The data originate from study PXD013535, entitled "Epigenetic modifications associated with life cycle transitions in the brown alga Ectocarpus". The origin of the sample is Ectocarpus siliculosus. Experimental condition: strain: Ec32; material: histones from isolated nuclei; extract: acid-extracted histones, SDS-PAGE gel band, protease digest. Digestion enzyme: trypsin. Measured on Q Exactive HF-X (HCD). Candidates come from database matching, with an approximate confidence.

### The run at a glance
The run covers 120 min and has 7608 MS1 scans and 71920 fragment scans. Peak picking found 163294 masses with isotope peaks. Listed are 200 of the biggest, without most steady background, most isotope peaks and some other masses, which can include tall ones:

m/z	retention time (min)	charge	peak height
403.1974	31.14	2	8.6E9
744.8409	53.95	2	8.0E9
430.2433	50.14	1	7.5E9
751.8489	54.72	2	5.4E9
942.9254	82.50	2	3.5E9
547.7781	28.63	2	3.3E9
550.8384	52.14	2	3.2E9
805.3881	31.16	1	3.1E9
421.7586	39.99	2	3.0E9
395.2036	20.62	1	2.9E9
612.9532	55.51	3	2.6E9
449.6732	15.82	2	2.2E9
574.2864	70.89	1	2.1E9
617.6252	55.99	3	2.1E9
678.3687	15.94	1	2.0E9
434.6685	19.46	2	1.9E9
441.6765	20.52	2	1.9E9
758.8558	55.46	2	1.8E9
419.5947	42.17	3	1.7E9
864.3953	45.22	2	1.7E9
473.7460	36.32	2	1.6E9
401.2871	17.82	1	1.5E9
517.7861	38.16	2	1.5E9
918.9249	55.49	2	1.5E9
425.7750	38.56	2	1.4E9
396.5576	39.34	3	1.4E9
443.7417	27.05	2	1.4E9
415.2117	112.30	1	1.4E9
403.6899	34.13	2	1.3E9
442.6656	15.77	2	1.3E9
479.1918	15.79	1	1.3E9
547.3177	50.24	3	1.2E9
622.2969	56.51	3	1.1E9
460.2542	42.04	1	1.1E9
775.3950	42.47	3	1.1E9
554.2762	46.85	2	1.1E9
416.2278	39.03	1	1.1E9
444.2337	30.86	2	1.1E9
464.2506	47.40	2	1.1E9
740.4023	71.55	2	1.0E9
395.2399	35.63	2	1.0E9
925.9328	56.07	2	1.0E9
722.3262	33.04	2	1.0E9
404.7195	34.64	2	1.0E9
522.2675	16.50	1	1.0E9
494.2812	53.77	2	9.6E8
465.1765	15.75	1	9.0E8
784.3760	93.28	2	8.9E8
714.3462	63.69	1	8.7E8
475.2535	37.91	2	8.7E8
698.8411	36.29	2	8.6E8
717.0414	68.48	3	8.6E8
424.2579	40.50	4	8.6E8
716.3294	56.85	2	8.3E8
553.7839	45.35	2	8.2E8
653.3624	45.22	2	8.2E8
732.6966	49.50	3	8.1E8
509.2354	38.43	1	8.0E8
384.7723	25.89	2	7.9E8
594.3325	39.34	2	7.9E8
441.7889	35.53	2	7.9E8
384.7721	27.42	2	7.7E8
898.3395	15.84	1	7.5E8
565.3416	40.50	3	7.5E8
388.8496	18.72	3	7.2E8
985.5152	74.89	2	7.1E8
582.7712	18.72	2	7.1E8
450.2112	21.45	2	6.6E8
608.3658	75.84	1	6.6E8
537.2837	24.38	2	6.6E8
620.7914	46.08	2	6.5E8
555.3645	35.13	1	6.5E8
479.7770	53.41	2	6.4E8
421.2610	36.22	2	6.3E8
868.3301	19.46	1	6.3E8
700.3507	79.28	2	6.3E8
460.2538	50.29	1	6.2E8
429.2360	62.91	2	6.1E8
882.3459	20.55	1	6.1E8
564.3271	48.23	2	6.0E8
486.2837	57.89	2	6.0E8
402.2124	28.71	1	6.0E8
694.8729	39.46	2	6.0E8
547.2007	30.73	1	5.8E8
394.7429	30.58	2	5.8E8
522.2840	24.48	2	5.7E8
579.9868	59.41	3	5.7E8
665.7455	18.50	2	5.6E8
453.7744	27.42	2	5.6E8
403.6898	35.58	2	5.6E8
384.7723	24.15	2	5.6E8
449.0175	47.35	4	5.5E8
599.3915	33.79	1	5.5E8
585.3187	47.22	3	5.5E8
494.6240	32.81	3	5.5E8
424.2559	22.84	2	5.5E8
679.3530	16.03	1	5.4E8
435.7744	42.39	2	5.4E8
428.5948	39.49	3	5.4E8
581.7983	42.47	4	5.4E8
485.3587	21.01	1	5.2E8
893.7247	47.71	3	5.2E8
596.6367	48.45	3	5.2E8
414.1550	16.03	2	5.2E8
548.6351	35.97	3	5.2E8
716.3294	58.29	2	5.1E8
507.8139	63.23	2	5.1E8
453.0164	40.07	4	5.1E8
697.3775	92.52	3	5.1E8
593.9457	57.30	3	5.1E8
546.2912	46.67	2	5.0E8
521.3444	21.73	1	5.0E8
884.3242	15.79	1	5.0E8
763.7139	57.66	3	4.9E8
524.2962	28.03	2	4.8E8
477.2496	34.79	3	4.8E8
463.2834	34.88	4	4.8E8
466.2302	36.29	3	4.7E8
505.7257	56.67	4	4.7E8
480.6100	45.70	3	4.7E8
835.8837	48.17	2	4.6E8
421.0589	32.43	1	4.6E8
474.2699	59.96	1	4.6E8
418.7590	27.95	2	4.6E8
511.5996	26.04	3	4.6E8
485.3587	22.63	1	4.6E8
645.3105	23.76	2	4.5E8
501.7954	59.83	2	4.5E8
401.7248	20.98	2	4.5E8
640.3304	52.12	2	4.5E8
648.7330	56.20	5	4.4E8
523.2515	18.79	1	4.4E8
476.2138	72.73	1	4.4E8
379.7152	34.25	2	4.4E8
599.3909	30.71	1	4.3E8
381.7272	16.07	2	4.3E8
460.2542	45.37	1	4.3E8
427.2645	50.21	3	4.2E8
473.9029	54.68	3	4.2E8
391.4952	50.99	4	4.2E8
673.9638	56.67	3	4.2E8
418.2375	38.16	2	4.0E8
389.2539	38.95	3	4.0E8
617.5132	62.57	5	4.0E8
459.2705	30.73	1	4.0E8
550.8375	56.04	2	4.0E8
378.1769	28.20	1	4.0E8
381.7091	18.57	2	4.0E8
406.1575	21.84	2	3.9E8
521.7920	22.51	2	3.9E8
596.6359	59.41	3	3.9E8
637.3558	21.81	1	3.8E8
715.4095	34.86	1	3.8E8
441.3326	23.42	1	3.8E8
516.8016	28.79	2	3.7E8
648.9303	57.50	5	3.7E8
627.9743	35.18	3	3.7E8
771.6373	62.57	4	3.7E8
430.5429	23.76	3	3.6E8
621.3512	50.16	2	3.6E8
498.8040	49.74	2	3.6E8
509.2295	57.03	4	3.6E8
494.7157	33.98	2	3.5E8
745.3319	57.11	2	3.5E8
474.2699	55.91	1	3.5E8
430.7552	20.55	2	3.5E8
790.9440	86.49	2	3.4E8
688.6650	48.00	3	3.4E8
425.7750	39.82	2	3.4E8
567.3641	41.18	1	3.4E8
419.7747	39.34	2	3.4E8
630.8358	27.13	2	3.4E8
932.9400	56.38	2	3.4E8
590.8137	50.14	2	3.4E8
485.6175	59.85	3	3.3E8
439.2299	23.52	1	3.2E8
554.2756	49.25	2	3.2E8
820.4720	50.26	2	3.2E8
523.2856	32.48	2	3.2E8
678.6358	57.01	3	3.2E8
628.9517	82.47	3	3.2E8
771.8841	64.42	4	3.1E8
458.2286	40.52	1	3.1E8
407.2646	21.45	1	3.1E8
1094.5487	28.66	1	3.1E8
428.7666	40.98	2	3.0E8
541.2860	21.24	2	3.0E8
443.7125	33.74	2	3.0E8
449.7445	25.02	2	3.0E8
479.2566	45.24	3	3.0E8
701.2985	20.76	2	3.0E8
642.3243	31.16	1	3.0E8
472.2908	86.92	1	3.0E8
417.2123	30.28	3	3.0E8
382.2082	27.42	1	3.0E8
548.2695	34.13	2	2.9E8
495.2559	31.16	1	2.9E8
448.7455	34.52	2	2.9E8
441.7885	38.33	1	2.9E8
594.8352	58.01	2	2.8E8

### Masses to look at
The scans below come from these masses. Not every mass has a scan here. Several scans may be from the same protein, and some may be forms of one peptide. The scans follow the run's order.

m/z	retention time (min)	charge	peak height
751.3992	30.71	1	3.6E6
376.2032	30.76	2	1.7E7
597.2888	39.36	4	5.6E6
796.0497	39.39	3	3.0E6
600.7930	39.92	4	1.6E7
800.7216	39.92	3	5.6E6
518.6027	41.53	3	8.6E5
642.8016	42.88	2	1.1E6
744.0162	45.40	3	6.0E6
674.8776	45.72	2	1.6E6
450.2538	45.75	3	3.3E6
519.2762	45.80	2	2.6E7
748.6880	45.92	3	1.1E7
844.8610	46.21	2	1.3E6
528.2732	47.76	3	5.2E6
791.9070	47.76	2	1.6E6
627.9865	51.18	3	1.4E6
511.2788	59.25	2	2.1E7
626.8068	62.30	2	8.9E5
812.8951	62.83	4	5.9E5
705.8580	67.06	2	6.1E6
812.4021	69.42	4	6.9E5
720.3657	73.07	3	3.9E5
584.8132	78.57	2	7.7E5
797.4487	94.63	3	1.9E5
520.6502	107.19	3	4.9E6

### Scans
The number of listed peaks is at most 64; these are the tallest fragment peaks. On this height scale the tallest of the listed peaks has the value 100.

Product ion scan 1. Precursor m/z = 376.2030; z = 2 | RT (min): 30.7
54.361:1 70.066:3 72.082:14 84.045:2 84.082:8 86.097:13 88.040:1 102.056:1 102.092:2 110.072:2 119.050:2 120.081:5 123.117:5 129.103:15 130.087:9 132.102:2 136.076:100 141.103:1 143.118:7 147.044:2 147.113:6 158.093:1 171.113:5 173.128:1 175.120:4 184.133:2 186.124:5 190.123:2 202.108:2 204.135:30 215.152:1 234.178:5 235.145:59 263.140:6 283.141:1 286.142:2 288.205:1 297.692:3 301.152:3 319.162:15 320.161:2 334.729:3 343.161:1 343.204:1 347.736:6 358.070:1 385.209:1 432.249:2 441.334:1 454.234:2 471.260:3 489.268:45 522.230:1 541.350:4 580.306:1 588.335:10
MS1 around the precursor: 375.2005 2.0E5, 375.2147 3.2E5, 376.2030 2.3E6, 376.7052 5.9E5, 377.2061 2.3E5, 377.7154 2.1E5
Peak labels: [(147.113, "y1+ +K"), (204.135, "y2+ +G"), (319.162, "y3+ +D"), (432.249, "y4+ +L"), (489.268, "y5+ +G"), (588.335, "y6+ +V"), (263.140, "b2+ +YV"), (320.161, "b3+ +G"), (129.103, "y1-H2O+"), (130.087, "y1-NH3+"), (186.124, "y2-H2O+"), (301.152, "y3-H2O+"), (471.260, "y5-H2O+"), (235.145, "a2+"), (143.118, "internal GL-CO"), (171.113, "internal GL"), (286.142, "internal GLD"), (343.161, "internal GLDG"), (385.209, "internal VGLD"), (72.082, "imm. V"), (84.082, "imm. K-NH3"), (86.097, "imm. L/I"), (88.040, "imm. D"), (136.076, "imm. Y")]
Best hit: YVGLDGK (confidence 99%)
Source protein: transketolase (Esi_0002_0327, D7FQF5)

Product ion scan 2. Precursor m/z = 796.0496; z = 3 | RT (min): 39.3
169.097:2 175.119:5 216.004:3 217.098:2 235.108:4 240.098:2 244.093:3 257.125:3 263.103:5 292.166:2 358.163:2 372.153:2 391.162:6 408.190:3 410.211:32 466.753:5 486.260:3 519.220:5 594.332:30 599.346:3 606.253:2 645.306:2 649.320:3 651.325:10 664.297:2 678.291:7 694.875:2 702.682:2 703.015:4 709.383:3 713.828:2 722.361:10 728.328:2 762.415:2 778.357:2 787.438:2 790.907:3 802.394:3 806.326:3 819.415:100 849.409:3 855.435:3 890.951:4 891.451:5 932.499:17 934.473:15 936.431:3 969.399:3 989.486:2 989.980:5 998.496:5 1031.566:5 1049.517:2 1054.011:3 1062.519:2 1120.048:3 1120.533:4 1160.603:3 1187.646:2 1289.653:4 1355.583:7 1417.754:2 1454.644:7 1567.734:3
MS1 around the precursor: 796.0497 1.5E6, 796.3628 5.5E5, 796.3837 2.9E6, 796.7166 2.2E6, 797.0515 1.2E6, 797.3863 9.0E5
Peak labels: [(175.119, "y1+ +R"), (651.325, "y5+"), (722.361, "y6+ +A"), (819.415, "y7+ +P"), (410.211, "y7++"), (932.499, "y8+ +L"), (466.753, "y8++"), (1031.566, "y9+ +V"), (1160.603, "y10+ +E"), (1289.653, "y11+ +E"), (1417.754, "y12+ +K"), (709.383, "y12++"), (790.907, "y13++ +Y"), (855.435, "y14++ +E"), (890.951, "y15++ +A"), (934.473, "y16++ +S"), (998.496, "y17++ +Q"), (1062.519, "y18++ +Q"), (1120.048, "y19++ +D"), (263.103, "b2+ +FD"), (391.162, "b3+ +Q"), (519.220, "b4+ +Q"), (606.253, "b5+ +S"), (806.326, "b7+ +AE"), (969.399, "b8+ +Y"), (1355.583, "b11+ +KEE"), (678.291, "b11++"), (1454.644, "b12+ +V"), (1567.734, "b13+ +L"), (802.394, "y7-NH3+"), (989.486, "y17-H2O++"), (989.980, "y17-NH3++"), (1054.011, "y18-NH3++"), (235.108, "a2+"), (169.097, "internal PA"), (244.093, "internal DQ"), (257.125, "internal QQ"), (292.166, "internal YK"), (358.163, "internal EEV"), (372.153, "internal DQQ"), (486.260, "internal KEEV"), (645.306, "internal PASC[+57.0215]TK"), (891.451, "y15++ iso1")]
Best hit: FDQQSAEYKEEVLPASC[+57.0215]TKR (confidence 99%)
Source protein: transketolase (Esi_0002_0327, D7FQF5)

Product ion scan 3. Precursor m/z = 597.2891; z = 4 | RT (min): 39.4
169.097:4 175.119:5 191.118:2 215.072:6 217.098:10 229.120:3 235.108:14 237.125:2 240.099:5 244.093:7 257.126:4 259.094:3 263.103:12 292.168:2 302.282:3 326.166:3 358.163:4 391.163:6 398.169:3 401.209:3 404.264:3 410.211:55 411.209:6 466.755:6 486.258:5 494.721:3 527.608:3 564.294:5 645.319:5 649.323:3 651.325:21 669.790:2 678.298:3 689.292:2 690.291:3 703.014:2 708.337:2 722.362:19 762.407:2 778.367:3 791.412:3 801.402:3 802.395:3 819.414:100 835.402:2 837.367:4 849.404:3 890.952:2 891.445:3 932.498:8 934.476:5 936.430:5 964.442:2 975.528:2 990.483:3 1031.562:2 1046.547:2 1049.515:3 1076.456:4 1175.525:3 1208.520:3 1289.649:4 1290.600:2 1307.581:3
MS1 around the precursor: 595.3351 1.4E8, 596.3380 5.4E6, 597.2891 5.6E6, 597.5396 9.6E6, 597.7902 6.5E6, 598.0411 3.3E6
Same neutral mass as scan 2, in a different charge state and at about the same time. Recurring here: that scan's y7+, y7++, y8+, y8++, y9+, y11+, y15++ and y16++.
Peak labels: [(175.119, "y1+ +R"), (404.264, "y3+ +TK"), (564.294, "y4+ +C[+57.0215]"), (651.325, "y5+ +S"), (326.166, "y5++"), (722.362, "y6+ +A"), (819.414, "y7+ +P"), (410.211, "y7++"), (932.498, "y8+ +L"), (466.755, "y8++"), (1031.562, "y9+ +V"), (1289.649, "y11+ +EE"), (527.608, "y13+++ +YK"), (890.952, "y15++ +AE"), (934.476, "y16++ +S"), (263.103, "b2+ +FD"), (391.163, "b3+ +Q"), (678.298, "b11++"), (801.402, "y7-H2O+"), (802.395, "y7-NH3+"), (401.209, "y7-H2O++"), (1208.520, "b10-H2O+"), (235.108, "a2+"), (169.097, "internal PA"), (229.120, "internal EV"), (244.093, "internal DQ"), (257.126, "internal QQ"), (259.094, "internal EE"), (292.168, "internal YK"), (358.163, "internal EEV"), (486.258, "internal KEEV")]
Best hit: FDQQSAEYKEEVLPASC[+57.0215]TKR (confidence 99%)
Source protein: transketolase (Esi_0002_0327, D7FQF5)

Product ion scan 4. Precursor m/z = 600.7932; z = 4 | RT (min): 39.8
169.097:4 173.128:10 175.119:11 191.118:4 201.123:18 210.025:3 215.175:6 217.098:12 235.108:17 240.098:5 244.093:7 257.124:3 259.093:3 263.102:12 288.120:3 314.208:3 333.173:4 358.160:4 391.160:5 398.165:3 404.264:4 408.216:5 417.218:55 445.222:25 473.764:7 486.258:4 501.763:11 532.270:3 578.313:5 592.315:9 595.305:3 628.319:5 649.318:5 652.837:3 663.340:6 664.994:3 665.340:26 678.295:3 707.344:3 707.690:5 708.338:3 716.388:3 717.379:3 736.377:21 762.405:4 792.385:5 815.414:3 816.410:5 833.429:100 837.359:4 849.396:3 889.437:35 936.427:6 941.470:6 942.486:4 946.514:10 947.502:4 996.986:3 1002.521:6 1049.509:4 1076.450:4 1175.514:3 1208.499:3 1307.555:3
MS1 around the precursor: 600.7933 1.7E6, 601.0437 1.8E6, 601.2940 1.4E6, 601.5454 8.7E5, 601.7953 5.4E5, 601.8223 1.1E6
Compared with scan 3, this peptide measures about 14.02 Da heavier. Shared peaks include that scan's b2+, b3+, b11++ and y1+. Moved by the same mass, divided by the ion's charge: that scan's y4+ to 578.313, y5+ to 665.340, y5++ to 333.173, y6+ to 736.377, y7+ to 833.429.
Peak labels: [(175.119, "y1+ +R"), (578.313, "y4+ +C[+57.0215]TK[+14.0157]"), (665.340, "y5+ +S"), (333.173, "y5++"), (736.377, "y6+ +A"), (833.429, "y7+ +P"), (417.218, "y7++"), (946.514, "y8+ +L"), (473.764, "y8++"), (716.388, "y12++"), (941.470, "y16++"), (263.102, "b2+ +FD"), (391.160, "b3+ +Q"), (678.295, "b11++"), (815.414, "y7-H2O+"), (816.410, "y7-NH3+"), (408.216, "y7-H2O++"), (889.437, "y15-NH3++"), (996.986, "y17-NH3++"), (235.108, "a2+"), (169.097, "internal PA"), (244.093, "internal DQ"), (257.124, "internal QQ"), (259.093, "internal EE"), (288.120, "internal SAE"), (358.160, "internal EEV"), (486.258, "internal KEEV")]
Best hit: FDQQSAEYKEEVLPASC[+57.0215]TK[+14.0157]R (confidence 98%)
Source protein: transketolase (Esi_0002_0327, D7FQF5)

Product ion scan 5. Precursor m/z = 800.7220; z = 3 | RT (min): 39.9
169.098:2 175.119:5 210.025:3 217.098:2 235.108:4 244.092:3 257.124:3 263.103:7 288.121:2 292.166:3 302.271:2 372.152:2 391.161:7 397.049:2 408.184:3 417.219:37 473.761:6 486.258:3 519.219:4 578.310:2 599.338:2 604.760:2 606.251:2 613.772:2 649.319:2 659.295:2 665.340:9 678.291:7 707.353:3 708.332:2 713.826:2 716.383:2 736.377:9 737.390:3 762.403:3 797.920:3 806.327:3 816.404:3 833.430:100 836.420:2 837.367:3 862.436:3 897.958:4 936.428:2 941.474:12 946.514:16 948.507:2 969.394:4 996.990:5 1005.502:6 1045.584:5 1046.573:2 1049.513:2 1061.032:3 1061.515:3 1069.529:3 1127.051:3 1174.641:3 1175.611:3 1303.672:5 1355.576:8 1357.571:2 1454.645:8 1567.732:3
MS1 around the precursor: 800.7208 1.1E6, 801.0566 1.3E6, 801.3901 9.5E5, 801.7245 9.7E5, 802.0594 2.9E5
Same neutral mass as scan 4, at another charge and at about the same time. Recurring here: that scan's y5+, y6+, y7+, y7++, y8+, y8++, y12++ and y16++.
Peak labels: [(175.119, "y1+ +R"), (578.310, "y4+ +C[+57.0215]TK[+14.0157]"), (665.340, "y5+ +S"), (736.377, "y6+ +A"), (833.430, "y7+ +P"), (417.219, "y7++"), (946.514, "y8+ +L"), (473.761, "y8++"), (1045.584, "y9+ +V"), (1303.672, "y11+ +EE"), (716.383, "y12++ +K"), (797.920, "y13++ +Y"), (862.436, "y14++ +E"), (897.958, "y15++ +A"), (941.474, "y16++ +S"), (1005.502, "y17++ +Q"), (1069.529, "y18++ +Q"), (1127.051, "y19++ +D"), (263.103, "b2+ +FD"), (391.161, "b3+ +Q"), (519.219, "b4+ +Q"), (606.251, "b5+ +S"), (806.327, "b7+ +AE"), (969.394, "b8+ +Y"), (613.772, "b10++ +KE"), (1355.576, "b11+ +E"), (678.291, "b11++"), (1454.645, "b12+ +V"), (1567.732, "b13+ +L"), (816.404, "y7-NH3+"), (996.990, "y17-NH3++"), (604.760, "b10-H2O++"), (235.108, "a2+"), (169.098, "internal PA"), (244.092, "internal DQ"), (257.124, "internal QQ"), (288.121, "internal SAE"), (292.166, "internal YK"), (372.152, "internal DQQ"), (486.258, "internal KEEV")]
Best hit: FDQQSAEYKEEVLPASC[+57.0215]TK[+14.0157]R (confidence 99%)
Source protein: transketolase (Esi_0002_0327, D7FQF5)

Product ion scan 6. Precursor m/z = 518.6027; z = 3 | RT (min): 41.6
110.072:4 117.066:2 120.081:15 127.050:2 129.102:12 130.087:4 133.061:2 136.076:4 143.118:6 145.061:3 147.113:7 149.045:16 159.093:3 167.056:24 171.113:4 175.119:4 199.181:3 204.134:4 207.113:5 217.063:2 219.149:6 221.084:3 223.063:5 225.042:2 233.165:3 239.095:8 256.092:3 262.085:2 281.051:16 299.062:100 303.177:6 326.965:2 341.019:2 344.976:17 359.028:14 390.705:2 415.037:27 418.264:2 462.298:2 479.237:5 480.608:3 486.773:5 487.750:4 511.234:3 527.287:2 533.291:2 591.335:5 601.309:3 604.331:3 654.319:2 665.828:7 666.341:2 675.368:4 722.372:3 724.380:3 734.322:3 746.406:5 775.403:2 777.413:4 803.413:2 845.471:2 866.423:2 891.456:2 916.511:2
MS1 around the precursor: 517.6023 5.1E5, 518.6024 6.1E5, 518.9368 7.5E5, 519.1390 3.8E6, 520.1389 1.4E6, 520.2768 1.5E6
Peak labels: [(147.113, "y1+ +K"), (204.134, "y2+ +G"), (418.264, "y4+ +TL"), (533.291, "y5+ +D"), (604.331, "y6+ +A"), (675.368, "y7+ +A"), (746.406, "y8+ +A"), (845.471, "y9+ +V"), (916.511, "y10+ +A"), (527.287, "y11++ +H"), (145.061, "b2+ +GS"), (129.102, "y1-H2O+"), (130.087, "y1-NH3+"), (127.050, "b2-H2O+"), (256.092, "b3-H2O+"), (117.066, "a2+"), (110.072, "imm. H")]
Best hit: GSEVQHAVAAADTLGK (confidence 90%)
Source protein: transketolase (Esi_0002_0327, D7FQF5)

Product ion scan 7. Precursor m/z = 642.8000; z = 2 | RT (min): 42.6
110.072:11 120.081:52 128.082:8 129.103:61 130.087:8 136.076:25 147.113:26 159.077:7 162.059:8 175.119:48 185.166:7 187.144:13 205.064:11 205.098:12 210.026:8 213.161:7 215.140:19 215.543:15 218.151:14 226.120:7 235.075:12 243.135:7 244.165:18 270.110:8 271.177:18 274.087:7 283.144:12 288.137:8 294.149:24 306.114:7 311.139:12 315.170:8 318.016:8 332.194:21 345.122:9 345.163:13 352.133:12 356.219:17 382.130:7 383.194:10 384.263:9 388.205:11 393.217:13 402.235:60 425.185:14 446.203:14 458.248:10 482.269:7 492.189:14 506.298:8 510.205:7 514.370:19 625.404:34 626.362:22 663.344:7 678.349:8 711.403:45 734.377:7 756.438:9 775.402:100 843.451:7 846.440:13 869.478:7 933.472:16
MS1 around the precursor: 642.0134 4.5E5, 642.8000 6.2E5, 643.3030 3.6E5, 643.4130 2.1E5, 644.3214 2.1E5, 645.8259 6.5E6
Peak labels: [(147.113, "y1+ +K"), (294.149, "y2+ +M[+15.9949]"), (393.217, "y3+ +V"), (506.298, "y4+ +I"), (678.349, "y6+ +GD"), (775.402, "y7+ +P"), (388.205, "y7++"), (846.440, "y8+ +A"), (933.472, "y9+ +S"), (205.098, "b2+ +FG"), (352.133, "b3+ +M[+15.9949]"), (510.205, "b5+ +SA"), (129.103, "y1-H2O+"), (130.087, "y1-NH3+"), (711.403, "y7-CH4SO+"), (869.478, "y9-CH4SO+"), (288.137, "b3-CH4SO+"), (446.203, "b5-CH4SO+"), (492.189, "b5-H2O+"), (226.120, "internal APG"), (270.110, "internal PGD"), (306.114, "internal M[+15.9949]SA"), (383.194, "internal PGDI"), (120.081, "imm. F")]
Best hit: FGM[+15.9949]SAPGDIVM[+15.9949]K (confidence 99%)
Source protein: transketolase (Esi_0002_0327, D7FQF5)

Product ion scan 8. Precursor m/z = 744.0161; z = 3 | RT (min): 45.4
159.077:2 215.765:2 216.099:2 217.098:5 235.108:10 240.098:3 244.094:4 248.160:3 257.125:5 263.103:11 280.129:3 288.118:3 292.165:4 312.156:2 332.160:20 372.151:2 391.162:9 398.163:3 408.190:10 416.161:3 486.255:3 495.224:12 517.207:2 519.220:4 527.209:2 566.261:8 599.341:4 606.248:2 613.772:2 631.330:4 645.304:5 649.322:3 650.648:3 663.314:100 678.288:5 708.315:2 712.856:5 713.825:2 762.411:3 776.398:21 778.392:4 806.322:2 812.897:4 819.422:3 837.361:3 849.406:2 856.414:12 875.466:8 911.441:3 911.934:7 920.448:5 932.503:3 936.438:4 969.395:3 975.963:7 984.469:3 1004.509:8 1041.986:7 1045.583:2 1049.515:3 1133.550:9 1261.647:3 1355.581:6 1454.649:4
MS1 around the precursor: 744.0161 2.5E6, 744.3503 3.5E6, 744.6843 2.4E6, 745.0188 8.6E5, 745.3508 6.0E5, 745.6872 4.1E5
Relative to scan 2, this peptide measures about 156.10 Da lighter. Recurring here: that scan's b2+, b3+, b4+, b5+, b8+, b11+, b11++ and b12+. Shifted by that mass, divided by the ion's charge: scan 2's y5+ to 495.224 (y4+ here), y6+ to 566.261 (y5+ here), y7+ to 663.314 (y6+ here), y7++ to 332.160 (y6++ here), y8+ to 776.398 (y7+ here).
Peak labels: [(248.160, "y2+ +TK"), (408.190, "y3+ +C[+57.0215]"), (495.224, "y4+ +S"), (566.261, "y5+ +A"), (663.314, "y6+ +P"), (332.160, "y6++"), (776.398, "y7+ +L"), (875.466, "y8+ +V"), (1004.509, "y9+ +E"), (1133.550, "y10+ +E"), (1261.647, "y11+ +K"), (631.330, "y11++"), (712.856, "y12++ +Y"), (812.897, "y14++ +AE"), (856.414, "y15++ +S"), (920.448, "y16++ +Q"), (984.469, "y17++ +Q"), (1041.986, "y18++ +D"), (263.103, "b2+ +FD"), (391.162, "b3+ +Q"), (519.220, "b4+ +Q"), (606.248, "b5+ +S"), (969.395, "b8+ +AEY"), (613.772, "b10++ +KE"), (1355.581, "b11+ +E"), (678.288, "b11++"), (1454.649, "b12+ +V"), (911.934, "b16++"), (645.304, "y6-H2O+"), (911.441, "y16-H2O++"), (975.963, "y17-NH3++"), (235.108, "a2+"), (159.077, "internal SA"), (216.099, "internal QS"), (244.094, "internal DQ"), (257.125, "internal QQ"), (288.118, "internal SAE"), (292.165, "internal YK"), (372.151, "internal DQQ"), (416.161, "internal PASC[+57.0215]"), (486.255, "internal KEEV"), (517.207, "internal PASC[+57.0215]T")]
Best hit: FDQQSAEYKEEVLPASC[+57.0215]TK (confidence 99%)
Source protein: transketolase (Esi_0002_0327, D7FQF5)

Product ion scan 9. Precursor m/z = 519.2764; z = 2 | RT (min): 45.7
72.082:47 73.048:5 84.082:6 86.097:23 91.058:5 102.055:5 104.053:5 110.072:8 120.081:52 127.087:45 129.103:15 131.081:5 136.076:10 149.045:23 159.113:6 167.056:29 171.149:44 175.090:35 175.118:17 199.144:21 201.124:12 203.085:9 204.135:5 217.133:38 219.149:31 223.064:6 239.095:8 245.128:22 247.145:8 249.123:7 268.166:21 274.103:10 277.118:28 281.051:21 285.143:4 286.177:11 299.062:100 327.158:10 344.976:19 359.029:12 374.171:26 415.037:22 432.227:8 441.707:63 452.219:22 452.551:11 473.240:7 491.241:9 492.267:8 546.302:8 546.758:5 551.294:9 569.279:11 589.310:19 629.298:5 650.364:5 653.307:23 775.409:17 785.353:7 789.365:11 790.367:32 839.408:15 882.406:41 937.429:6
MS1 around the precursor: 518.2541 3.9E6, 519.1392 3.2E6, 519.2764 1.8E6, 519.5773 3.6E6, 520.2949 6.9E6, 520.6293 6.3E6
Peak labels: [(175.118, "y1+ +R"), (653.307, "y5+"), (327.158, "y5++"), (839.408, "y7+ +SV"), (199.144, "b2+ +VV"), (286.177, "b3+ +S"), (589.310, "y5-CH4SO+"), (775.409, "y7-CH4SO+"), (268.166, "b3-H2O+"), (171.149, "a2+"), (72.082, "imm. V"), (104.053, "imm. M"), (120.081, "imm. F")]
Best hit: VVSVPSM[+15.9949]FR (confidence 99%)
Source protein: transketolase (Esi_0002_0327, D7FQF5)

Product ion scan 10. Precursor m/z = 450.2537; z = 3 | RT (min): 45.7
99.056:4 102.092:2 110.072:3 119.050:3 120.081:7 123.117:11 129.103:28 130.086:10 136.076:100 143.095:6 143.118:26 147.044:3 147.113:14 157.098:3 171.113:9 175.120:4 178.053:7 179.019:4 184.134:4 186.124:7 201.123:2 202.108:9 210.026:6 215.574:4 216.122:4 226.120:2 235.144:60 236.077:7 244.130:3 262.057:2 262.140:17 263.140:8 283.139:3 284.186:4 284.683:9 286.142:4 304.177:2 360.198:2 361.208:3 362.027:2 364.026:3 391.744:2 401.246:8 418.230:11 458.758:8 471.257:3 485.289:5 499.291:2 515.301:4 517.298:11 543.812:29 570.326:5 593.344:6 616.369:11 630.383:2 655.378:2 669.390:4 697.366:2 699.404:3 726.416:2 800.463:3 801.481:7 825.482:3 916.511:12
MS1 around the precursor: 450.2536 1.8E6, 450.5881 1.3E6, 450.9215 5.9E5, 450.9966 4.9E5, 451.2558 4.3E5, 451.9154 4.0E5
Relative to scan 1, the neutral mass is about 597.35 Da heavier. Recurring here: scan 1's b2+ and y1+. Shifted by that mass: that scan's y2+ to 801.481 (y8+ here), y3+ to 916.511 (y9+ here).
Peak labels: [(147.113, "y1+ +K"), (262.140, "y2+ +D"), (361.208, "y3+ +V"), (418.230, "y4+ +G"), (517.298, "y5+ +V"), (616.369, "y6+ +V"), (801.481, "y8+ +GK"), (401.246, "y8++"), (916.511, "y9+ +D"), (458.758, "y9++"), (515.301, "y10++ +L"), (543.812, "y11++ +G"), (593.344, "y12++ +V"), (263.140, "b2+ +YV"), (129.103, "y1-H2O+"), (130.086, "y1-NH3+"), (244.130, "y2-H2O+"), (499.291, "y5-H2O+"), (235.144, "a2+"), (143.118, "internal GL-CO"), (157.098, "internal VG"), (171.113, "internal GL"), (186.124, "internal GK"), (286.142, "internal GLD"), (136.076, "imm. Y")]
Best hit: YVGLDGKVVGVDK (confidence 99%)
Source protein: transketolase (Esi_0002_0327, D7FQF5)

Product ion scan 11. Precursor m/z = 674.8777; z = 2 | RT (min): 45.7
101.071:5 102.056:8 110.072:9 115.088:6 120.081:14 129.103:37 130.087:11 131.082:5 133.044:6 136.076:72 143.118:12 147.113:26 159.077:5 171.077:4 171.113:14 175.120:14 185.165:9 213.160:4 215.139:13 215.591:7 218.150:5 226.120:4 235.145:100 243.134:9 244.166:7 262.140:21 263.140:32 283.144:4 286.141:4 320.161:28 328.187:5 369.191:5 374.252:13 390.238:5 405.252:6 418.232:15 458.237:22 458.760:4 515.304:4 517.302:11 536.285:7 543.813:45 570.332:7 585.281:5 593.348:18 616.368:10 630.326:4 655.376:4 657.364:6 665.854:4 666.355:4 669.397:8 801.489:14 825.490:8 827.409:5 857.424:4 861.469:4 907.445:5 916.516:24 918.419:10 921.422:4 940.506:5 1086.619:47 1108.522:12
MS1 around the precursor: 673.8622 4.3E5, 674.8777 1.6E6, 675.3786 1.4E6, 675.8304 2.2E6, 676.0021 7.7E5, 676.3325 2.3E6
The same neutral mass as scan 10, at another charge and at about the same time. Shared peaks include scan 10's y5+, y6+, y8+, y9+, y9++, y10++, y11++ and y12++.
Peak labels: [(147.113, "y1+ +K"), (262.140, "y2+ +D"), (418.232, "y4+ +GV"), (517.302, "y5+ +V"), (616.368, "y6+ +V"), (801.489, "y8+ +GK"), (916.516, "y9+ +D"), (458.760, "y9++"), (515.304, "y10++ +L"), (1086.619, "y11+ +G"), (543.813, "y11++"), (593.348, "y12++ +V"), (263.140, "b2+ +YV"), (320.161, "b3+ +G"), (129.103, "y1-H2O+"), (130.087, "y1-NH3+"), (235.145, "a2+"), (143.118, "internal GL-CO"), (171.113, "internal GL"), (286.141, "internal GLD"), (136.076, "imm. Y")]
Best hit: YVGLDGKVVGVDK (confidence 99%)
Source protein: transketolase (Esi_0002_0327, D7FQF5)

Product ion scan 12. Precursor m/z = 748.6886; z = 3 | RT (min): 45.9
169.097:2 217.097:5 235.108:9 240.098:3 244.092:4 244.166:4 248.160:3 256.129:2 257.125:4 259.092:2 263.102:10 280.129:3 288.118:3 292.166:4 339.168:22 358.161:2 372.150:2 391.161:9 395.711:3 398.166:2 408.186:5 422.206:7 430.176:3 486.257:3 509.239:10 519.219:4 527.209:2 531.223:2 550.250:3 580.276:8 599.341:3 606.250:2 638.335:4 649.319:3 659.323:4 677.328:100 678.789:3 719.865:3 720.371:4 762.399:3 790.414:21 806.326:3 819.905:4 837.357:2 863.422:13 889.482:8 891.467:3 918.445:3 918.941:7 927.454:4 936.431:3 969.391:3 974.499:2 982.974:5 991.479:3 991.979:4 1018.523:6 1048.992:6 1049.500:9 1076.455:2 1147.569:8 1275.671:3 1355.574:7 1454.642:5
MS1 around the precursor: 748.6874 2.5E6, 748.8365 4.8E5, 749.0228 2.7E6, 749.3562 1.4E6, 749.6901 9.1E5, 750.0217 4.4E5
Compared with scan 8, this peptide measures about 14.02 Da heavier. Shared peaks include scan 8's b2+, b3+, b4+, b5+, b8+, b11+ and b12+. Moved by the same mass, divided by the ion's charge: that scan's y3+ to 422.206, y4+ to 509.239, y5+ to 580.276, y6+ to 677.328, y6++ to 339.168.
Peak labels: [(422.206, "y3+ +C[+57.0215]TK[+14.0157]"), (509.239, "y4+ +S"), (580.276, "y5+ +A"), (677.328, "y6+ +P"), (339.168, "y6++"), (790.414, "y7+ +L"), (395.711, "y7++"), (889.482, "y8+ +V"), (1018.523, "y9+ +E"), (1147.569, "y10+ +E"), (1275.671, "y11+ +K"), (638.335, "y11++"), (719.865, "y12++ +Y"), (819.905, "y14++ +AE"), (863.422, "y15++ +S"), (927.454, "y16++ +Q"), (991.479, "y17++ +Q"), (1048.992, "y18++ +D"), (263.102, "b2+ +FD"), (391.161, "b3+ +Q"), (519.219, "b4+ +Q"), (606.250, "b5+ +S"), (806.326, "b7+ +AE"), (969.391, "b8+ +Y"), (1355.574, "b11+ +KEE"), (1454.642, "b12+ +V"), (244.166, "y2-H2O+"), (659.323, "y6-H2O+"), (918.445, "y16-H2O++"), (918.941, "y16-NH3++"), (982.974, "y17-NH3++"), (235.108, "a2+"), (169.097, "internal PA"), (244.092, "internal DQ"), (256.129, "internal PAS"), (257.125, "internal QQ"), (259.092, "internal EE"), (288.118, "internal SAE"), (292.166, "internal YK"), (358.161, "internal EEV"), (372.150, "internal DQQ"), (486.257, "internal KEEV"), (550.250, "internal EYKE"), (720.371, "y12++ iso1"), (991.979, "y17++ iso1"), (1049.500, "y18++ iso1")]
Best hit: FDQQSAEYKEEVLPASC[+57.0215]TK[+14.0157] (confidence 99%)
Source protein: transketolase (Esi_0002_0327, D7FQF5)

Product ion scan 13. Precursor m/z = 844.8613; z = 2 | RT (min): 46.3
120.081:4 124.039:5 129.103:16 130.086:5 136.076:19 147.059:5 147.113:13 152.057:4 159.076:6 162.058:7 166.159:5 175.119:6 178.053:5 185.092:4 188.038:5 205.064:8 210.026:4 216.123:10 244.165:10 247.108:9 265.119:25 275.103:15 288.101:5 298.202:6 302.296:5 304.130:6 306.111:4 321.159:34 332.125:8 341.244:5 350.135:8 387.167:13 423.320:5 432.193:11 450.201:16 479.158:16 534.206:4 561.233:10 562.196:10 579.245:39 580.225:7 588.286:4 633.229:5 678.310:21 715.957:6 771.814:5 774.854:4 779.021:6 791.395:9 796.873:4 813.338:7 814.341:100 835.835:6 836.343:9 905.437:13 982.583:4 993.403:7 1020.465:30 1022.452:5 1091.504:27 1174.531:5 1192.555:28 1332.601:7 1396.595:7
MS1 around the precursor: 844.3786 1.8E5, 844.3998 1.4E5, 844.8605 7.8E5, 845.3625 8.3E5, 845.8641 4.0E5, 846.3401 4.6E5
Peak labels: [(147.113, "y1+ +K"), (321.159, "y2+ +C[+71.0371]"), (450.201, "y3+ +E"), (579.245, "y4+ +E"), (678.310, "y5+ +V"), (791.395, "y6+ +L"), (905.437, "y7+ +N"), (1020.465, "y8+ +D"), (1091.504, "y9+ +A"), (1192.555, "y10+ +T"), (1396.595, "y12+ +GM[+15.9949]"), (350.135, "b3+ +EYG"), (129.103, "y1-H2O+"), (130.086, "y1-NH3+"), (304.130, "y2-NH3+"), (432.193, "y3-H2O+"), (561.233, "y4-H2O+"), (1174.531, "y10-H2O+"), (1332.601, "y12-CH4SO+"), (275.103, "b2-H2O+"), (332.125, "b3-H2O+"), (479.158, "b4-H2O+"), (993.403, "b9-H2O+"), (265.119, "a2+"), (836.343, "precursor-NH3++"), (205.064, "internal GM[+15.9949]"), (288.101, "internal GM[+15.9949]T-H2O"), (306.111, "internal GM[+15.9949]T"), (136.076, "imm. Y")]
Best hit: EYGM[+15.9949]TADNLVEEC[+71.0371]K (confidence 90%)
Source protein: transketolase (Esi_0002_0327, D7FQF5)

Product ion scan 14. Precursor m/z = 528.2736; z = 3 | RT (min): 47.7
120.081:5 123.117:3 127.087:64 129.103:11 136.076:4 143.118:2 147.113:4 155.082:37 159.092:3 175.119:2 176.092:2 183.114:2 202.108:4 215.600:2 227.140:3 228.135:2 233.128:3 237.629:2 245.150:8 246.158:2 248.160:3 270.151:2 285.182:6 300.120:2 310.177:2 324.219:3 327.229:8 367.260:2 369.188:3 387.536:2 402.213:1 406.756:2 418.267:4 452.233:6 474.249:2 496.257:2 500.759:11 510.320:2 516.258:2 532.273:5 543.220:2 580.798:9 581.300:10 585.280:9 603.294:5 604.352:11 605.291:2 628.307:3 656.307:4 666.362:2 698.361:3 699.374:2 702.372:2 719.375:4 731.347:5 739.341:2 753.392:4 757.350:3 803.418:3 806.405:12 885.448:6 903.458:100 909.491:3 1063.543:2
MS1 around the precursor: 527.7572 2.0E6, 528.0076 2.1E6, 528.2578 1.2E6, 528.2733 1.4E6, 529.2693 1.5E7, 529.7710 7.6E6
Peak labels: [(147.113, "y1+ +K"), (310.177, "y2+ +Y"), (496.257, "y3+ +W"), (666.362, "y5+ +GL"), (753.392, "y6+ +S"), (909.491, "y8+ +GV"), (474.249, "b4+"), (237.629, "b4++"), (603.294, "b5+ +E"), (731.347, "b7+ +AG"), (129.103, "y1-H2O+"), (585.280, "b5-H2O+"), (136.076, "imm. Y"), (159.092, "imm. W")]
Best hit: RVAM[+15.9949]EAGVSGLWYK (confidence 90%)
Source protein: transketolase (Esi_0002_0327, D7FQF5)

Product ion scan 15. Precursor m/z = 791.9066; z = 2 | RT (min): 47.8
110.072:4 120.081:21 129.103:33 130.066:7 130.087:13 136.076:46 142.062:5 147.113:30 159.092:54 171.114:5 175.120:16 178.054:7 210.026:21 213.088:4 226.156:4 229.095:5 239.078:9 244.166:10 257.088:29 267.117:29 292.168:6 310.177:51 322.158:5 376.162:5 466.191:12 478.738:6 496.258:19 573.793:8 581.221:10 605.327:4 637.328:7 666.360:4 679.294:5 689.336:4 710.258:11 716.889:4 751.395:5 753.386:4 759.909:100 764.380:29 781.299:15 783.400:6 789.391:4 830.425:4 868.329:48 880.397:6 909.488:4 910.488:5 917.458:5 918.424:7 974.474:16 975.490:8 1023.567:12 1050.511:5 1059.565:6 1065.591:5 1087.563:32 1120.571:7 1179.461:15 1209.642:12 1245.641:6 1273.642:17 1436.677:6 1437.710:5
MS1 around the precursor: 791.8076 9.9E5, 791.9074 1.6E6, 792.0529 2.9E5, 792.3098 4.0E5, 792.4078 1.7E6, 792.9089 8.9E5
Same neutral mass as scan 14, in a different charge state and at about the same time. Recurring here: scan 14's y1+, y2+, y3+, y5+, y6+ and y8+.
Peak labels: [(147.113, "y1+ +K"), (310.177, "y2+ +Y"), (496.258, "y3+ +W"), (666.360, "y5+ +GL"), (753.386, "y6+ +S"), (909.488, "y8+ +GV"), (830.425, "b8+"), (917.458, "b9+ +S"), (974.474, "b10+ +G"), (1087.563, "b11+ +L"), (1273.642, "b12+ +W"), (637.328, "b12++"), (129.103, "y1-H2O+"), (130.087, "y1-NH3+"), (292.168, "y2-H2O+"), (478.738, "b10-H2O++"), (1023.567, "b11-CH4SO+"), (1209.642, "b12-CH4SO+"), (1059.565, "a11+"), (1245.641, "a12+"), (759.909, "precursor-CH4SO++"), (783.400, "precursor-NH3++"), (136.076, "imm. Y"), (159.092, "imm. W"), (910.488, "y8+ iso1")]
Best hit: RVAM[+15.9949]EAGVSGLWYK (confidence 99%)
Source protein: transketolase (Esi_0002_0327, D7FQF5)

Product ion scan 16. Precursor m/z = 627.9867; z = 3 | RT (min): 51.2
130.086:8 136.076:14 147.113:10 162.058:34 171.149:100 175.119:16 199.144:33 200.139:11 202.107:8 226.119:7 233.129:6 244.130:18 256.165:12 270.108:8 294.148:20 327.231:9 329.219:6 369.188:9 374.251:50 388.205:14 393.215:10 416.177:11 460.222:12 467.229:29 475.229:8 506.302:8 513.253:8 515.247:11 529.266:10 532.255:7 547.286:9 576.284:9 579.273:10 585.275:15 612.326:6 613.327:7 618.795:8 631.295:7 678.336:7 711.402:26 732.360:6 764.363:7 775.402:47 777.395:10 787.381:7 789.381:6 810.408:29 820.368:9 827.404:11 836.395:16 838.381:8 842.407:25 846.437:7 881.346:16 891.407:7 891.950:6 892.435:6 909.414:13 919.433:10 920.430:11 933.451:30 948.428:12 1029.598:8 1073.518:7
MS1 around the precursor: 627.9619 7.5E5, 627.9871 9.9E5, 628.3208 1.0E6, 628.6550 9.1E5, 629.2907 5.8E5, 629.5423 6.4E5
Relative to scan 7, this peptide measures about 597.35 Da heavier. The peaks in common include that scan's y1+, y2+, y3+, y4+, y7+, y7++ and y8+.
Peak labels: [(147.113, "y1+ +K"), (294.148, "y2+ +M[+15.9949]"), (393.215, "y3+ +V"), (506.302, "y4+ +I"), (775.402, "y7+ +PGD"), (388.205, "y7++"), (846.437, "y8+ +A"), (764.363, "y14++"), (842.407, "y16++ +GV"), (891.950, "y17++ +V"), (199.144, "b2+ +VV"), (256.165, "b3+ +G"), (130.086, "y1-NH3+"), (329.219, "y3-CH4SO+"), (711.402, "y7-CH4SO+"), (732.360, "y14-CH4SO++"), (810.408, "y16-CH4SO++"), (171.149, "a2+"), (226.119, "internal APG"), (270.108, "internal PGD")]
Best hit: VVGVDKFGM[+15.9949]SAPGDIVM[+15.9949]K (confidence 99%)
Source protein: transketolase (Esi_0002_0327, D7FQF5)

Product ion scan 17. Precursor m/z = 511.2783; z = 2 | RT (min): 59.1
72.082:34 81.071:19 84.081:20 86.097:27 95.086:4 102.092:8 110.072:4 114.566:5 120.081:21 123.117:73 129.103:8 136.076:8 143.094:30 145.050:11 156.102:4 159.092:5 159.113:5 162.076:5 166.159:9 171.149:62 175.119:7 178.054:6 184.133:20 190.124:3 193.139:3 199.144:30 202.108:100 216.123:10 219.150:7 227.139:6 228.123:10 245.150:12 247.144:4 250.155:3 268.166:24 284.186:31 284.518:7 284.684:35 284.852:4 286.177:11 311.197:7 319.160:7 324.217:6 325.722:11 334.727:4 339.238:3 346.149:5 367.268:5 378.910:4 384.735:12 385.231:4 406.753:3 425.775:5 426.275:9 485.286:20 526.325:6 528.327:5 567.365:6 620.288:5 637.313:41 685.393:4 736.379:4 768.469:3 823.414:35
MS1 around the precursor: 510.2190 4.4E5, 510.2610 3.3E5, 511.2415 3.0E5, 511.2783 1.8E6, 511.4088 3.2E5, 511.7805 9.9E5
Against scan 9, the neutral mass is about 16.00 Da lighter. The peaks in common include that scan's b2+, b3+ and y1+. Moved by the same mass, divided by the ion's charge: scan 9's y5+ to 637.313, y5++ to 319.160, y7+ to 823.414.
Peak labels: [(175.119, "y1+ +R"), (637.313, "y5+"), (319.160, "y5++"), (736.379, "y6+ +V"), (823.414, "y7+ +S"), (199.144, "b2+ +VV"), (286.177, "b3+ +S"), (620.288, "y5-NH3+"), (268.166, "b3-H2O+"), (171.149, "a2+"), (72.082, "imm. V"), (120.081, "imm. F")]
Best hit: VVSVPSMFR (confidence 99%)
Source protein: transketolase (Esi_0002_0327, D7FQF5)

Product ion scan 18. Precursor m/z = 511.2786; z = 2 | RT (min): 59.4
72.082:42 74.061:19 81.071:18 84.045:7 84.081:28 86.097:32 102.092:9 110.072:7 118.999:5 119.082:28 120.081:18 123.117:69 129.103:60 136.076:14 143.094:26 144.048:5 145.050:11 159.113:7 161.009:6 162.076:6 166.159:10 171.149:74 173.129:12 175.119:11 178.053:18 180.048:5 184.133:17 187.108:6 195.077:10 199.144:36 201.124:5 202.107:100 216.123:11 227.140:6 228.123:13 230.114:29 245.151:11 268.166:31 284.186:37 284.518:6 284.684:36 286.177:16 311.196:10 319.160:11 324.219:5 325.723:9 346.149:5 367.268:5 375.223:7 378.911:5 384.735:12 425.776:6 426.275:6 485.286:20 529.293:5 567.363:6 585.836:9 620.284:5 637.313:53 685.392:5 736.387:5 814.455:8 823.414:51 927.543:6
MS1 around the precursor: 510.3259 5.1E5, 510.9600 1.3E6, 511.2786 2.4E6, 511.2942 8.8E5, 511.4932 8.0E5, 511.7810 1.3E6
The same precursor as scan 17 and at about the same time. Recurring here: scan 17's b2+, b3+, y1+, y5+, y5++, y6+ and y7+.
Peak labels: [(175.119, "y1+ +R"), (637.313, "y5+"), (319.160, "y5++"), (736.387, "y6+ +V"), (823.414, "y7+ +S"), (199.144, "b2+ +VV"), (286.177, "b3+ +S"), (620.284, "y5-NH3+"), (268.166, "b3-H2O+"), (171.149, "a2+"), (72.082, "imm. V"), (120.081, "imm. F")]
Best hit: VVSVPSMFR (confidence 99%)
Source protein: transketolase (Esi_0002_0327, D7FQF5)

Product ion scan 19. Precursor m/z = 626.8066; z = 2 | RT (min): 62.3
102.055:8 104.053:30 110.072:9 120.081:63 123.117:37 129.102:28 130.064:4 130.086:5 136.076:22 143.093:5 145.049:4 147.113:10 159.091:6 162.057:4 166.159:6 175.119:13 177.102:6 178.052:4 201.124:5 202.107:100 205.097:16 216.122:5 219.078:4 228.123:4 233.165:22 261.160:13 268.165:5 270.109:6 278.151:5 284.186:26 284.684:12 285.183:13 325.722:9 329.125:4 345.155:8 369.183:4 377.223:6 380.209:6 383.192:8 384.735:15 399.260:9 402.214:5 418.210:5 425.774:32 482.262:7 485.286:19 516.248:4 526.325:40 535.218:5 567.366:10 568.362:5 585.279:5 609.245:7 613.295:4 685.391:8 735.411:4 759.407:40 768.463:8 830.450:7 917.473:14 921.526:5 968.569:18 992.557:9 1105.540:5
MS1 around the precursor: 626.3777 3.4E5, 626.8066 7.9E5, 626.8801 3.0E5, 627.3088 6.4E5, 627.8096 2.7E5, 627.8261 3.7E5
Peak labels: [(147.113, "y1+ +K"), (278.151, "y2+ +M"), (377.223, "y3+ +V"), (759.407, "y7+"), (380.209, "y7++"), (830.450, "y8+ +A"), (917.473, "y9+ +S"), (1105.540, "y11+ +GM"), (205.097, "b2+ +FG"), (129.102, "y1-H2O+"), (130.086, "y1-NH3+"), (516.248, "y10-NH3++"), (177.102, "a2+"), (270.109, "internal PGD"), (383.192, "internal PGDI"), (482.262, "internal PGDIV"), (104.053, "imm. M"), (120.081, "imm. F")]
Best hit: FGMSAPGDIVMK (confidence 99%)
Source protein: transketolase (Esi_0002_0327, D7FQF5)

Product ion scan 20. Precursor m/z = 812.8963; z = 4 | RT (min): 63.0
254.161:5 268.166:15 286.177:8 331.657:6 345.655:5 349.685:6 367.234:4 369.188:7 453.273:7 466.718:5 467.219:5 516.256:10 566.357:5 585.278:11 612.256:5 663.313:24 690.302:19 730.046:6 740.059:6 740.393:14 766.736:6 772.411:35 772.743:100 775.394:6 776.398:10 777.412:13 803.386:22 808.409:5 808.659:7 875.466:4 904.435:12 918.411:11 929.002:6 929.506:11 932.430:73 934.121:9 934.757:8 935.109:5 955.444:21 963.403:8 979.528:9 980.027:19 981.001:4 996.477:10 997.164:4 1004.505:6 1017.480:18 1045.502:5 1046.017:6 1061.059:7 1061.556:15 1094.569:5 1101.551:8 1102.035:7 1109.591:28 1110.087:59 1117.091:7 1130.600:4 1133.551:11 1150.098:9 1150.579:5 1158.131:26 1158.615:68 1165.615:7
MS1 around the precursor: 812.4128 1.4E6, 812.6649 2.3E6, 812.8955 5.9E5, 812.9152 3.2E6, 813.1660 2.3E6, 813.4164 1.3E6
Relative to scan 8, the neutral mass is about 1018.53 Da heavier. Recurring here: that scan's y6+, y7+, y8+, y9+ and y10+.
Peak labels: [(663.313, "y6+"), (776.398, "y7+ +L"), (875.466, "y8+ +V"), (1004.505, "y9+ +E"), (1133.551, "y10+ +E"), (955.444, "y24+++"), (1017.480, "y26+++ +SV"), (286.177, "b3+ +VVS"), (268.166, "b3-H2O+"), (367.234, "b4-H2O+")]
Best hit: VVSVPSM[+15.9949]FRFDQQSAEYKEEVLPASC[+57.0215]TK (confidence 90%)
Source protein: transketolase (Esi_0002_0327, D7FQF5)

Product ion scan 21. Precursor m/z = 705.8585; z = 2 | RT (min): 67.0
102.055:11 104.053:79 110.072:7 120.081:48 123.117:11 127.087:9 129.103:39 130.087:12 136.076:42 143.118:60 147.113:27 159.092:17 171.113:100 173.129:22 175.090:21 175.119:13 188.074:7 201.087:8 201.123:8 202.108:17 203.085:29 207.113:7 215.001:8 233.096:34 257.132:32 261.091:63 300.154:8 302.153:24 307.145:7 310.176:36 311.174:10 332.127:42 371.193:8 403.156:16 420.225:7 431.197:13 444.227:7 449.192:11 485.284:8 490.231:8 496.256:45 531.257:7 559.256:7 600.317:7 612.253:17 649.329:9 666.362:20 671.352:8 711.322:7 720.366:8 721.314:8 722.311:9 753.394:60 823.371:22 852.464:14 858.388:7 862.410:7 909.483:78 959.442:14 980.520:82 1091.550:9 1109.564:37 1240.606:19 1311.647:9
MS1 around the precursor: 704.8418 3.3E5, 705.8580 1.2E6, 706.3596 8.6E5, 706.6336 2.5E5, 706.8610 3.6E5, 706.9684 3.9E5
Compared with scan 15, this peptide measures about 172.10 Da lighter. Shared peaks include scan 15's y1+, y2+, y3+, y5+, y6+ and y8+.
Peak labels: [(147.113, "y1+ +K"), (310.176, "y2+ +Y"), (496.256, "y3+ +W"), (666.362, "y5+ +GL"), (753.394, "y6+ +S"), (852.464, "y7+ +V"), (909.483, "y8+ +G"), (980.520, "y9+ +A"), (1109.564, "y10+ +E"), (1240.606, "y11+ +M"), (1311.647, "y12+ +A"), (171.113, "b2+ +VA"), (302.153, "b3+ +M"), (431.197, "b4+ +E"), (559.256, "b6+ +AG"), (129.103, "y1-H2O+"), (130.087, "y1-NH3+"), (649.329, "y5-NH3+"), (1091.550, "y10-H2O+"), (143.118, "a2+"), (531.257, "a6+"), (175.090, "internal AM-CO"), (201.087, "internal EA"), (203.085, "internal AM"), (233.096, "internal ME-CO"), (261.091, "internal ME"), (332.127, "internal AME"), (444.227, "internal SGLW"), (102.055, "imm. E"), (104.053, "imm. M"), (136.076, "imm. Y"), (159.092, "imm. W")]
Best hit: VAMEAGVSGLWYK (confidence 99%)
Source protein: transketolase (Esi_0002_0327, D7FQF5)

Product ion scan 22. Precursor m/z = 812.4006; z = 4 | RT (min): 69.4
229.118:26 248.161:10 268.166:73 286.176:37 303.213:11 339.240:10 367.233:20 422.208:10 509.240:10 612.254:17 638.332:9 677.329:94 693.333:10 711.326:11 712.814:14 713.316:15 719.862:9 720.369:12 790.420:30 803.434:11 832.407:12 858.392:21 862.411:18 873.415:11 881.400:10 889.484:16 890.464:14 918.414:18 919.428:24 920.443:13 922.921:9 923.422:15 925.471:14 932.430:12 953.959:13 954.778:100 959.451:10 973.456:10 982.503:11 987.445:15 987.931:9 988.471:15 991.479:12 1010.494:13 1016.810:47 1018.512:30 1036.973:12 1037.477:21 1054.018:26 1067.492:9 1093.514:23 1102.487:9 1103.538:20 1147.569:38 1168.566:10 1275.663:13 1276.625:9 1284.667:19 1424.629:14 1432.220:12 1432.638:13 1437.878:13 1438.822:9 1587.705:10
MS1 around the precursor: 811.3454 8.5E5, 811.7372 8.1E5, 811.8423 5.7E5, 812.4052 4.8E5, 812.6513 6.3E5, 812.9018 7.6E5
Relative to scan 20, the neutral mass is about 1.98 Da lighter. The peaks in common include scan 20's b3+. Shifted by that mass, divided by the ion's charge: that scan's y24+++ to 954.778, y26+++ to 1016.810.
Peak labels: [(248.161, "y2+ +TK"), (422.208, "y3+ +C[+71.0371]"), (509.240, "y4+ +S"), (677.329, "y6+ +PA"), (790.420, "y7+ +L"), (889.484, "y8+ +V"), (1018.512, "y9+ +E"), (1147.569, "y10+ +E"), (1275.663, "y11+ +K"), (638.332, "y11++"), (719.862, "y12++ +Y"), (991.479, "y17++"), (954.778, "y24+++"), (1016.810, "y26+++ +SV"), (286.176, "b3+ +VVS"), (268.166, "b3-H2O+"), (367.233, "b4-H2O+"), (1276.625, "b22-H2O++"), (229.118, "internal EV"), (720.369, "y12++ iso1")]
Best hit: VVSVPSMFRFDQQSAEYKEEVLPASC[+71.0371]TK (confidence 75%)
Source protein: transketolase (Esi_0002_0327, D7FQF5), if the peptide is right

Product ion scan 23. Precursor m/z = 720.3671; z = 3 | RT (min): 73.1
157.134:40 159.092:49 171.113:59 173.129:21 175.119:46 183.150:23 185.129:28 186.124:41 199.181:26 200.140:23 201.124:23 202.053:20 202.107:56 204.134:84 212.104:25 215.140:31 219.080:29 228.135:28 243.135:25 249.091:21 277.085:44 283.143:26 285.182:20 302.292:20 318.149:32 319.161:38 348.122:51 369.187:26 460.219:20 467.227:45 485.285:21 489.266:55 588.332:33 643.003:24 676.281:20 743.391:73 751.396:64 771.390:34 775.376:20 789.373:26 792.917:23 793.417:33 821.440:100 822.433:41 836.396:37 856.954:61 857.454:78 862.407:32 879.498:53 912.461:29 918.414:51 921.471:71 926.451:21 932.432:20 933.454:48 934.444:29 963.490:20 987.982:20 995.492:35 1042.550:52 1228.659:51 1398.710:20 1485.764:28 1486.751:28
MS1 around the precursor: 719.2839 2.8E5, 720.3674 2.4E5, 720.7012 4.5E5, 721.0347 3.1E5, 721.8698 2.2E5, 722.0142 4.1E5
Against scan 1, the neutral mass is about 1407.69 Da heavier. The peaks in common include scan 1's y2+, y3+, y5+ and y6+.
Peak labels: [(204.134, "y2+ +GK"), (319.161, "y3+ +D"), (489.266, "y5+ +GL"), (588.332, "y6+ +V"), (751.396, "y7+ +Y"), (879.498, "y8+ +K"), (1042.550, "y9+ +Y"), (1485.764, "y13+"), (743.391, "y13++"), (792.917, "y14++ +V"), (821.440, "y15++ +G"), (856.954, "y16++ +A"), (921.471, "y17++ +E"), (171.113, "b2+ +VA"), (318.149, "b3+ +M[+15.9949]"), (186.124, "y2-H2O+"), (912.461, "b17-NH3++"), (219.080, "internal AM[+15.9949]"), (228.135, "internal AGV"), (249.091, "internal M[+15.9949]E-CO"), (277.085, "internal M[+15.9949]E"), (348.122, "internal AM[+15.9949]E"), (159.092, "imm. W"), (793.417, "y14++ iso1"), (857.454, "y16++ iso1")]
Best hit: VAM[+15.9949]EAGVSGLWYKYVGLDGK (confidence 99%)
Source protein: transketolase (Esi_0002_0327, D7FQF5)

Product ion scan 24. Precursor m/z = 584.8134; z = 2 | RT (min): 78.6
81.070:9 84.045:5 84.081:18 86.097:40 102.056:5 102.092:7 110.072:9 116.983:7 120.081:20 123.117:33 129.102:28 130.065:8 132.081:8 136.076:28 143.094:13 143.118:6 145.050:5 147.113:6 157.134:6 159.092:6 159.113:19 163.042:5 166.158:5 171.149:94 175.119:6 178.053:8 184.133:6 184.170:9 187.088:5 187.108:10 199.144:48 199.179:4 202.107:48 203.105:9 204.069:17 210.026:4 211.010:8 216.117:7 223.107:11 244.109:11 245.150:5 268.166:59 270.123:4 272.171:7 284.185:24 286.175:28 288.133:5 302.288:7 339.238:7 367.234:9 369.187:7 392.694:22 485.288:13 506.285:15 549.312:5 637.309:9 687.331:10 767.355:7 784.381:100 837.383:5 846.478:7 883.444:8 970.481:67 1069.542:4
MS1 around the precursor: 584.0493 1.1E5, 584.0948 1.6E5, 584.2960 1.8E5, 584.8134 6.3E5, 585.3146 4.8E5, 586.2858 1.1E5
Against scan 18, the neutral mass is about 147.07 Da heavier. The peaks in common include that scan's b2+ and b3+. Moved by the same mass, divided by the ion's charge: that scan's y5+ to 784.381 (y6+ here), y5++ to 392.694 (y6++ here), y6+ to 883.444 (y7+ here), y7+ to 970.481 (y8+ here).
Peak labels: [(687.331, "y5+"), (784.381, "y6+ +P"), (392.694, "y6++"), (883.444, "y7+ +V"), (970.481, "y8+ +S"), (1069.542, "y9+ +V"), (199.144, "b2+ +VV"), (286.175, "b3+ +S"), (767.355, "y6-NH3+"), (268.166, "b3-H2O+"), (367.234, "b4-H2O+"), (171.149, "a2+"), (159.113, "internal VS-CO"), (187.108, "internal VS"), (120.081, "imm. F")]
Best hit: VVSVPSMFRF (confidence 99%)
Source protein: transketolase (Esi_0002_0327, D7FQF5)

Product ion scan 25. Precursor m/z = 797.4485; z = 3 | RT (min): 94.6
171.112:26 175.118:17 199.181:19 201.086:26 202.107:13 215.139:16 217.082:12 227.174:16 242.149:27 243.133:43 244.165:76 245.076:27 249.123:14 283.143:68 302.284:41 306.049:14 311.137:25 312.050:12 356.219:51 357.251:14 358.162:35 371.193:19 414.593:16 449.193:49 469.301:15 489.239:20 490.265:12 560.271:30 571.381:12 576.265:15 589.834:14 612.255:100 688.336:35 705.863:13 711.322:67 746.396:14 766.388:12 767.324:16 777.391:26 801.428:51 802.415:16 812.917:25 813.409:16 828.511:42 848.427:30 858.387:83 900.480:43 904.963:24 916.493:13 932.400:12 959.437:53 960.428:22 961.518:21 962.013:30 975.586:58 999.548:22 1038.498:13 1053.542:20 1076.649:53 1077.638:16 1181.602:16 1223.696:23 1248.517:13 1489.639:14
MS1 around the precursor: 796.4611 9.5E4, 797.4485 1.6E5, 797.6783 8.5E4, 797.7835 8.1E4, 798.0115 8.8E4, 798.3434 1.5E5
Peak labels: [(746.396, "y8+"), (916.493, "y10+ +AV"), (1053.542, "y11+ +H"), (1181.602, "y12+ +Q"), (777.391, "y16++"), (812.917, "y17++ +A"), (848.427, "y18++ +A"), (904.963, "y19++ +L"), (961.518, "y20++ +I"), (243.133, "b2+ +LE"), (356.219, "b3+ +L"), (469.301, "b4+ +I"), (215.139, "a2+"), (962.013, "y20++ iso1")]
Best hit: LELIILAAGSEVQHAVAAADTLGK (confidence 90%)
Source protein: transketolase (Esi_0002_0327, D7FQF5)

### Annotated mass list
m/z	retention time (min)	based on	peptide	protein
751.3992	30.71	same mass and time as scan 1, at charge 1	YVGLDGK	transketolase (D7FQF5)
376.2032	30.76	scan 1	YVGLDGK	transketolase (D7FQF5)
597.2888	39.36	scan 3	FDQQSAEYKEEVLPASC[+57.0215]TKR	transketolase (D7FQF5)
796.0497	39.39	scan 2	FDQQSAEYKEEVLPASC[+57.0215]TKR	transketolase (D7FQF5)
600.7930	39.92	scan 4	FDQQSAEYKEEVLPASC[+57.0215]TK[+14.0157]R	transketolase (D7FQF5)
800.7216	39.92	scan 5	FDQQSAEYKEEVLPASC[+57.0215]TK[+14.0157]R	transketolase (D7FQF5)
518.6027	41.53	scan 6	GSEVQHAVAAADTLGK	transketolase (D7FQF5)
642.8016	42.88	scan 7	FGM[+15.9949]SAPGDIVM[+15.9949]K	transketolase (D7FQF5)
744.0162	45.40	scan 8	FDQQSAEYKEEVLPASC[+57.0215]TK	transketolase (D7FQF5)
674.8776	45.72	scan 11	YVGLDGKVVGVDK	transketolase (D7FQF5)
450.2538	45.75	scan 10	YVGLDGKVVGVDK	transketolase (D7FQF5)
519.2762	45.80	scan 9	VVSVPSM[+15.9949]FR	transketolase (D7FQF5)
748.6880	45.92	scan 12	FDQQSAEYKEEVLPASC[+57.0215]TK[+14.0157]	transketolase (D7FQF5)
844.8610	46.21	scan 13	EYGM[+15.9949]TADNLVEEC[+71.0371]K	transketolase (D7FQF5)
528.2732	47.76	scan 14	RVAM[+15.9949]EAGVSGLWYK	transketolase (D7FQF5)
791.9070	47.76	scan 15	RVAM[+15.9949]EAGVSGLWYK	transketolase (D7FQF5)
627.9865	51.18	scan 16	VVGVDKFGM[+15.9949]SAPGDIVM[+15.9949]K	transketolase (D7FQF5)
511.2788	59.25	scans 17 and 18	VVSVPSMFR	transketolase (D7FQF5)
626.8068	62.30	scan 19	FGMSAPGDIVMK	transketolase (D7FQF5)
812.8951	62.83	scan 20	VVSVPSM[+15.9949]FRFDQQSAEYKEEVLPASC[+57.0215]TK	transketolase (D7FQF5)
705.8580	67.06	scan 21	VAMEAGVSGLWYK	transketolase (D7FQF5)
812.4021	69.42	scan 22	VVSVPSMFRFDQQSAEYKEEVLPASC[+71.0371]TK (uncertain)	transketolase (D7FQF5), if the peptide is right
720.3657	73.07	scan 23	VAM[+15.9949]EAGVSGLWYKYVGLDGK	transketolase (D7FQF5)
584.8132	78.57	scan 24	VVSVPSMFRF	transketolase (D7FQF5)
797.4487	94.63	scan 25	LELIILAAGSEVQHAVAAADTLGK	transketolase (D7FQF5)
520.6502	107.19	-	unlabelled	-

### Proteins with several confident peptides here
- Scans 1, 2, 3, 4, 5, 6, 7, 8, 9, 10, 11, 12, 13, 14, 15, 16, 17, 18, 19, 20, 21, 23, 24 and 25: 15 peptides of transketolase (Esi_0002_0327, D7FQF5). These scans cover residues 619-642 and 646-726 of its 729 residues. Scan 22 may belong here too.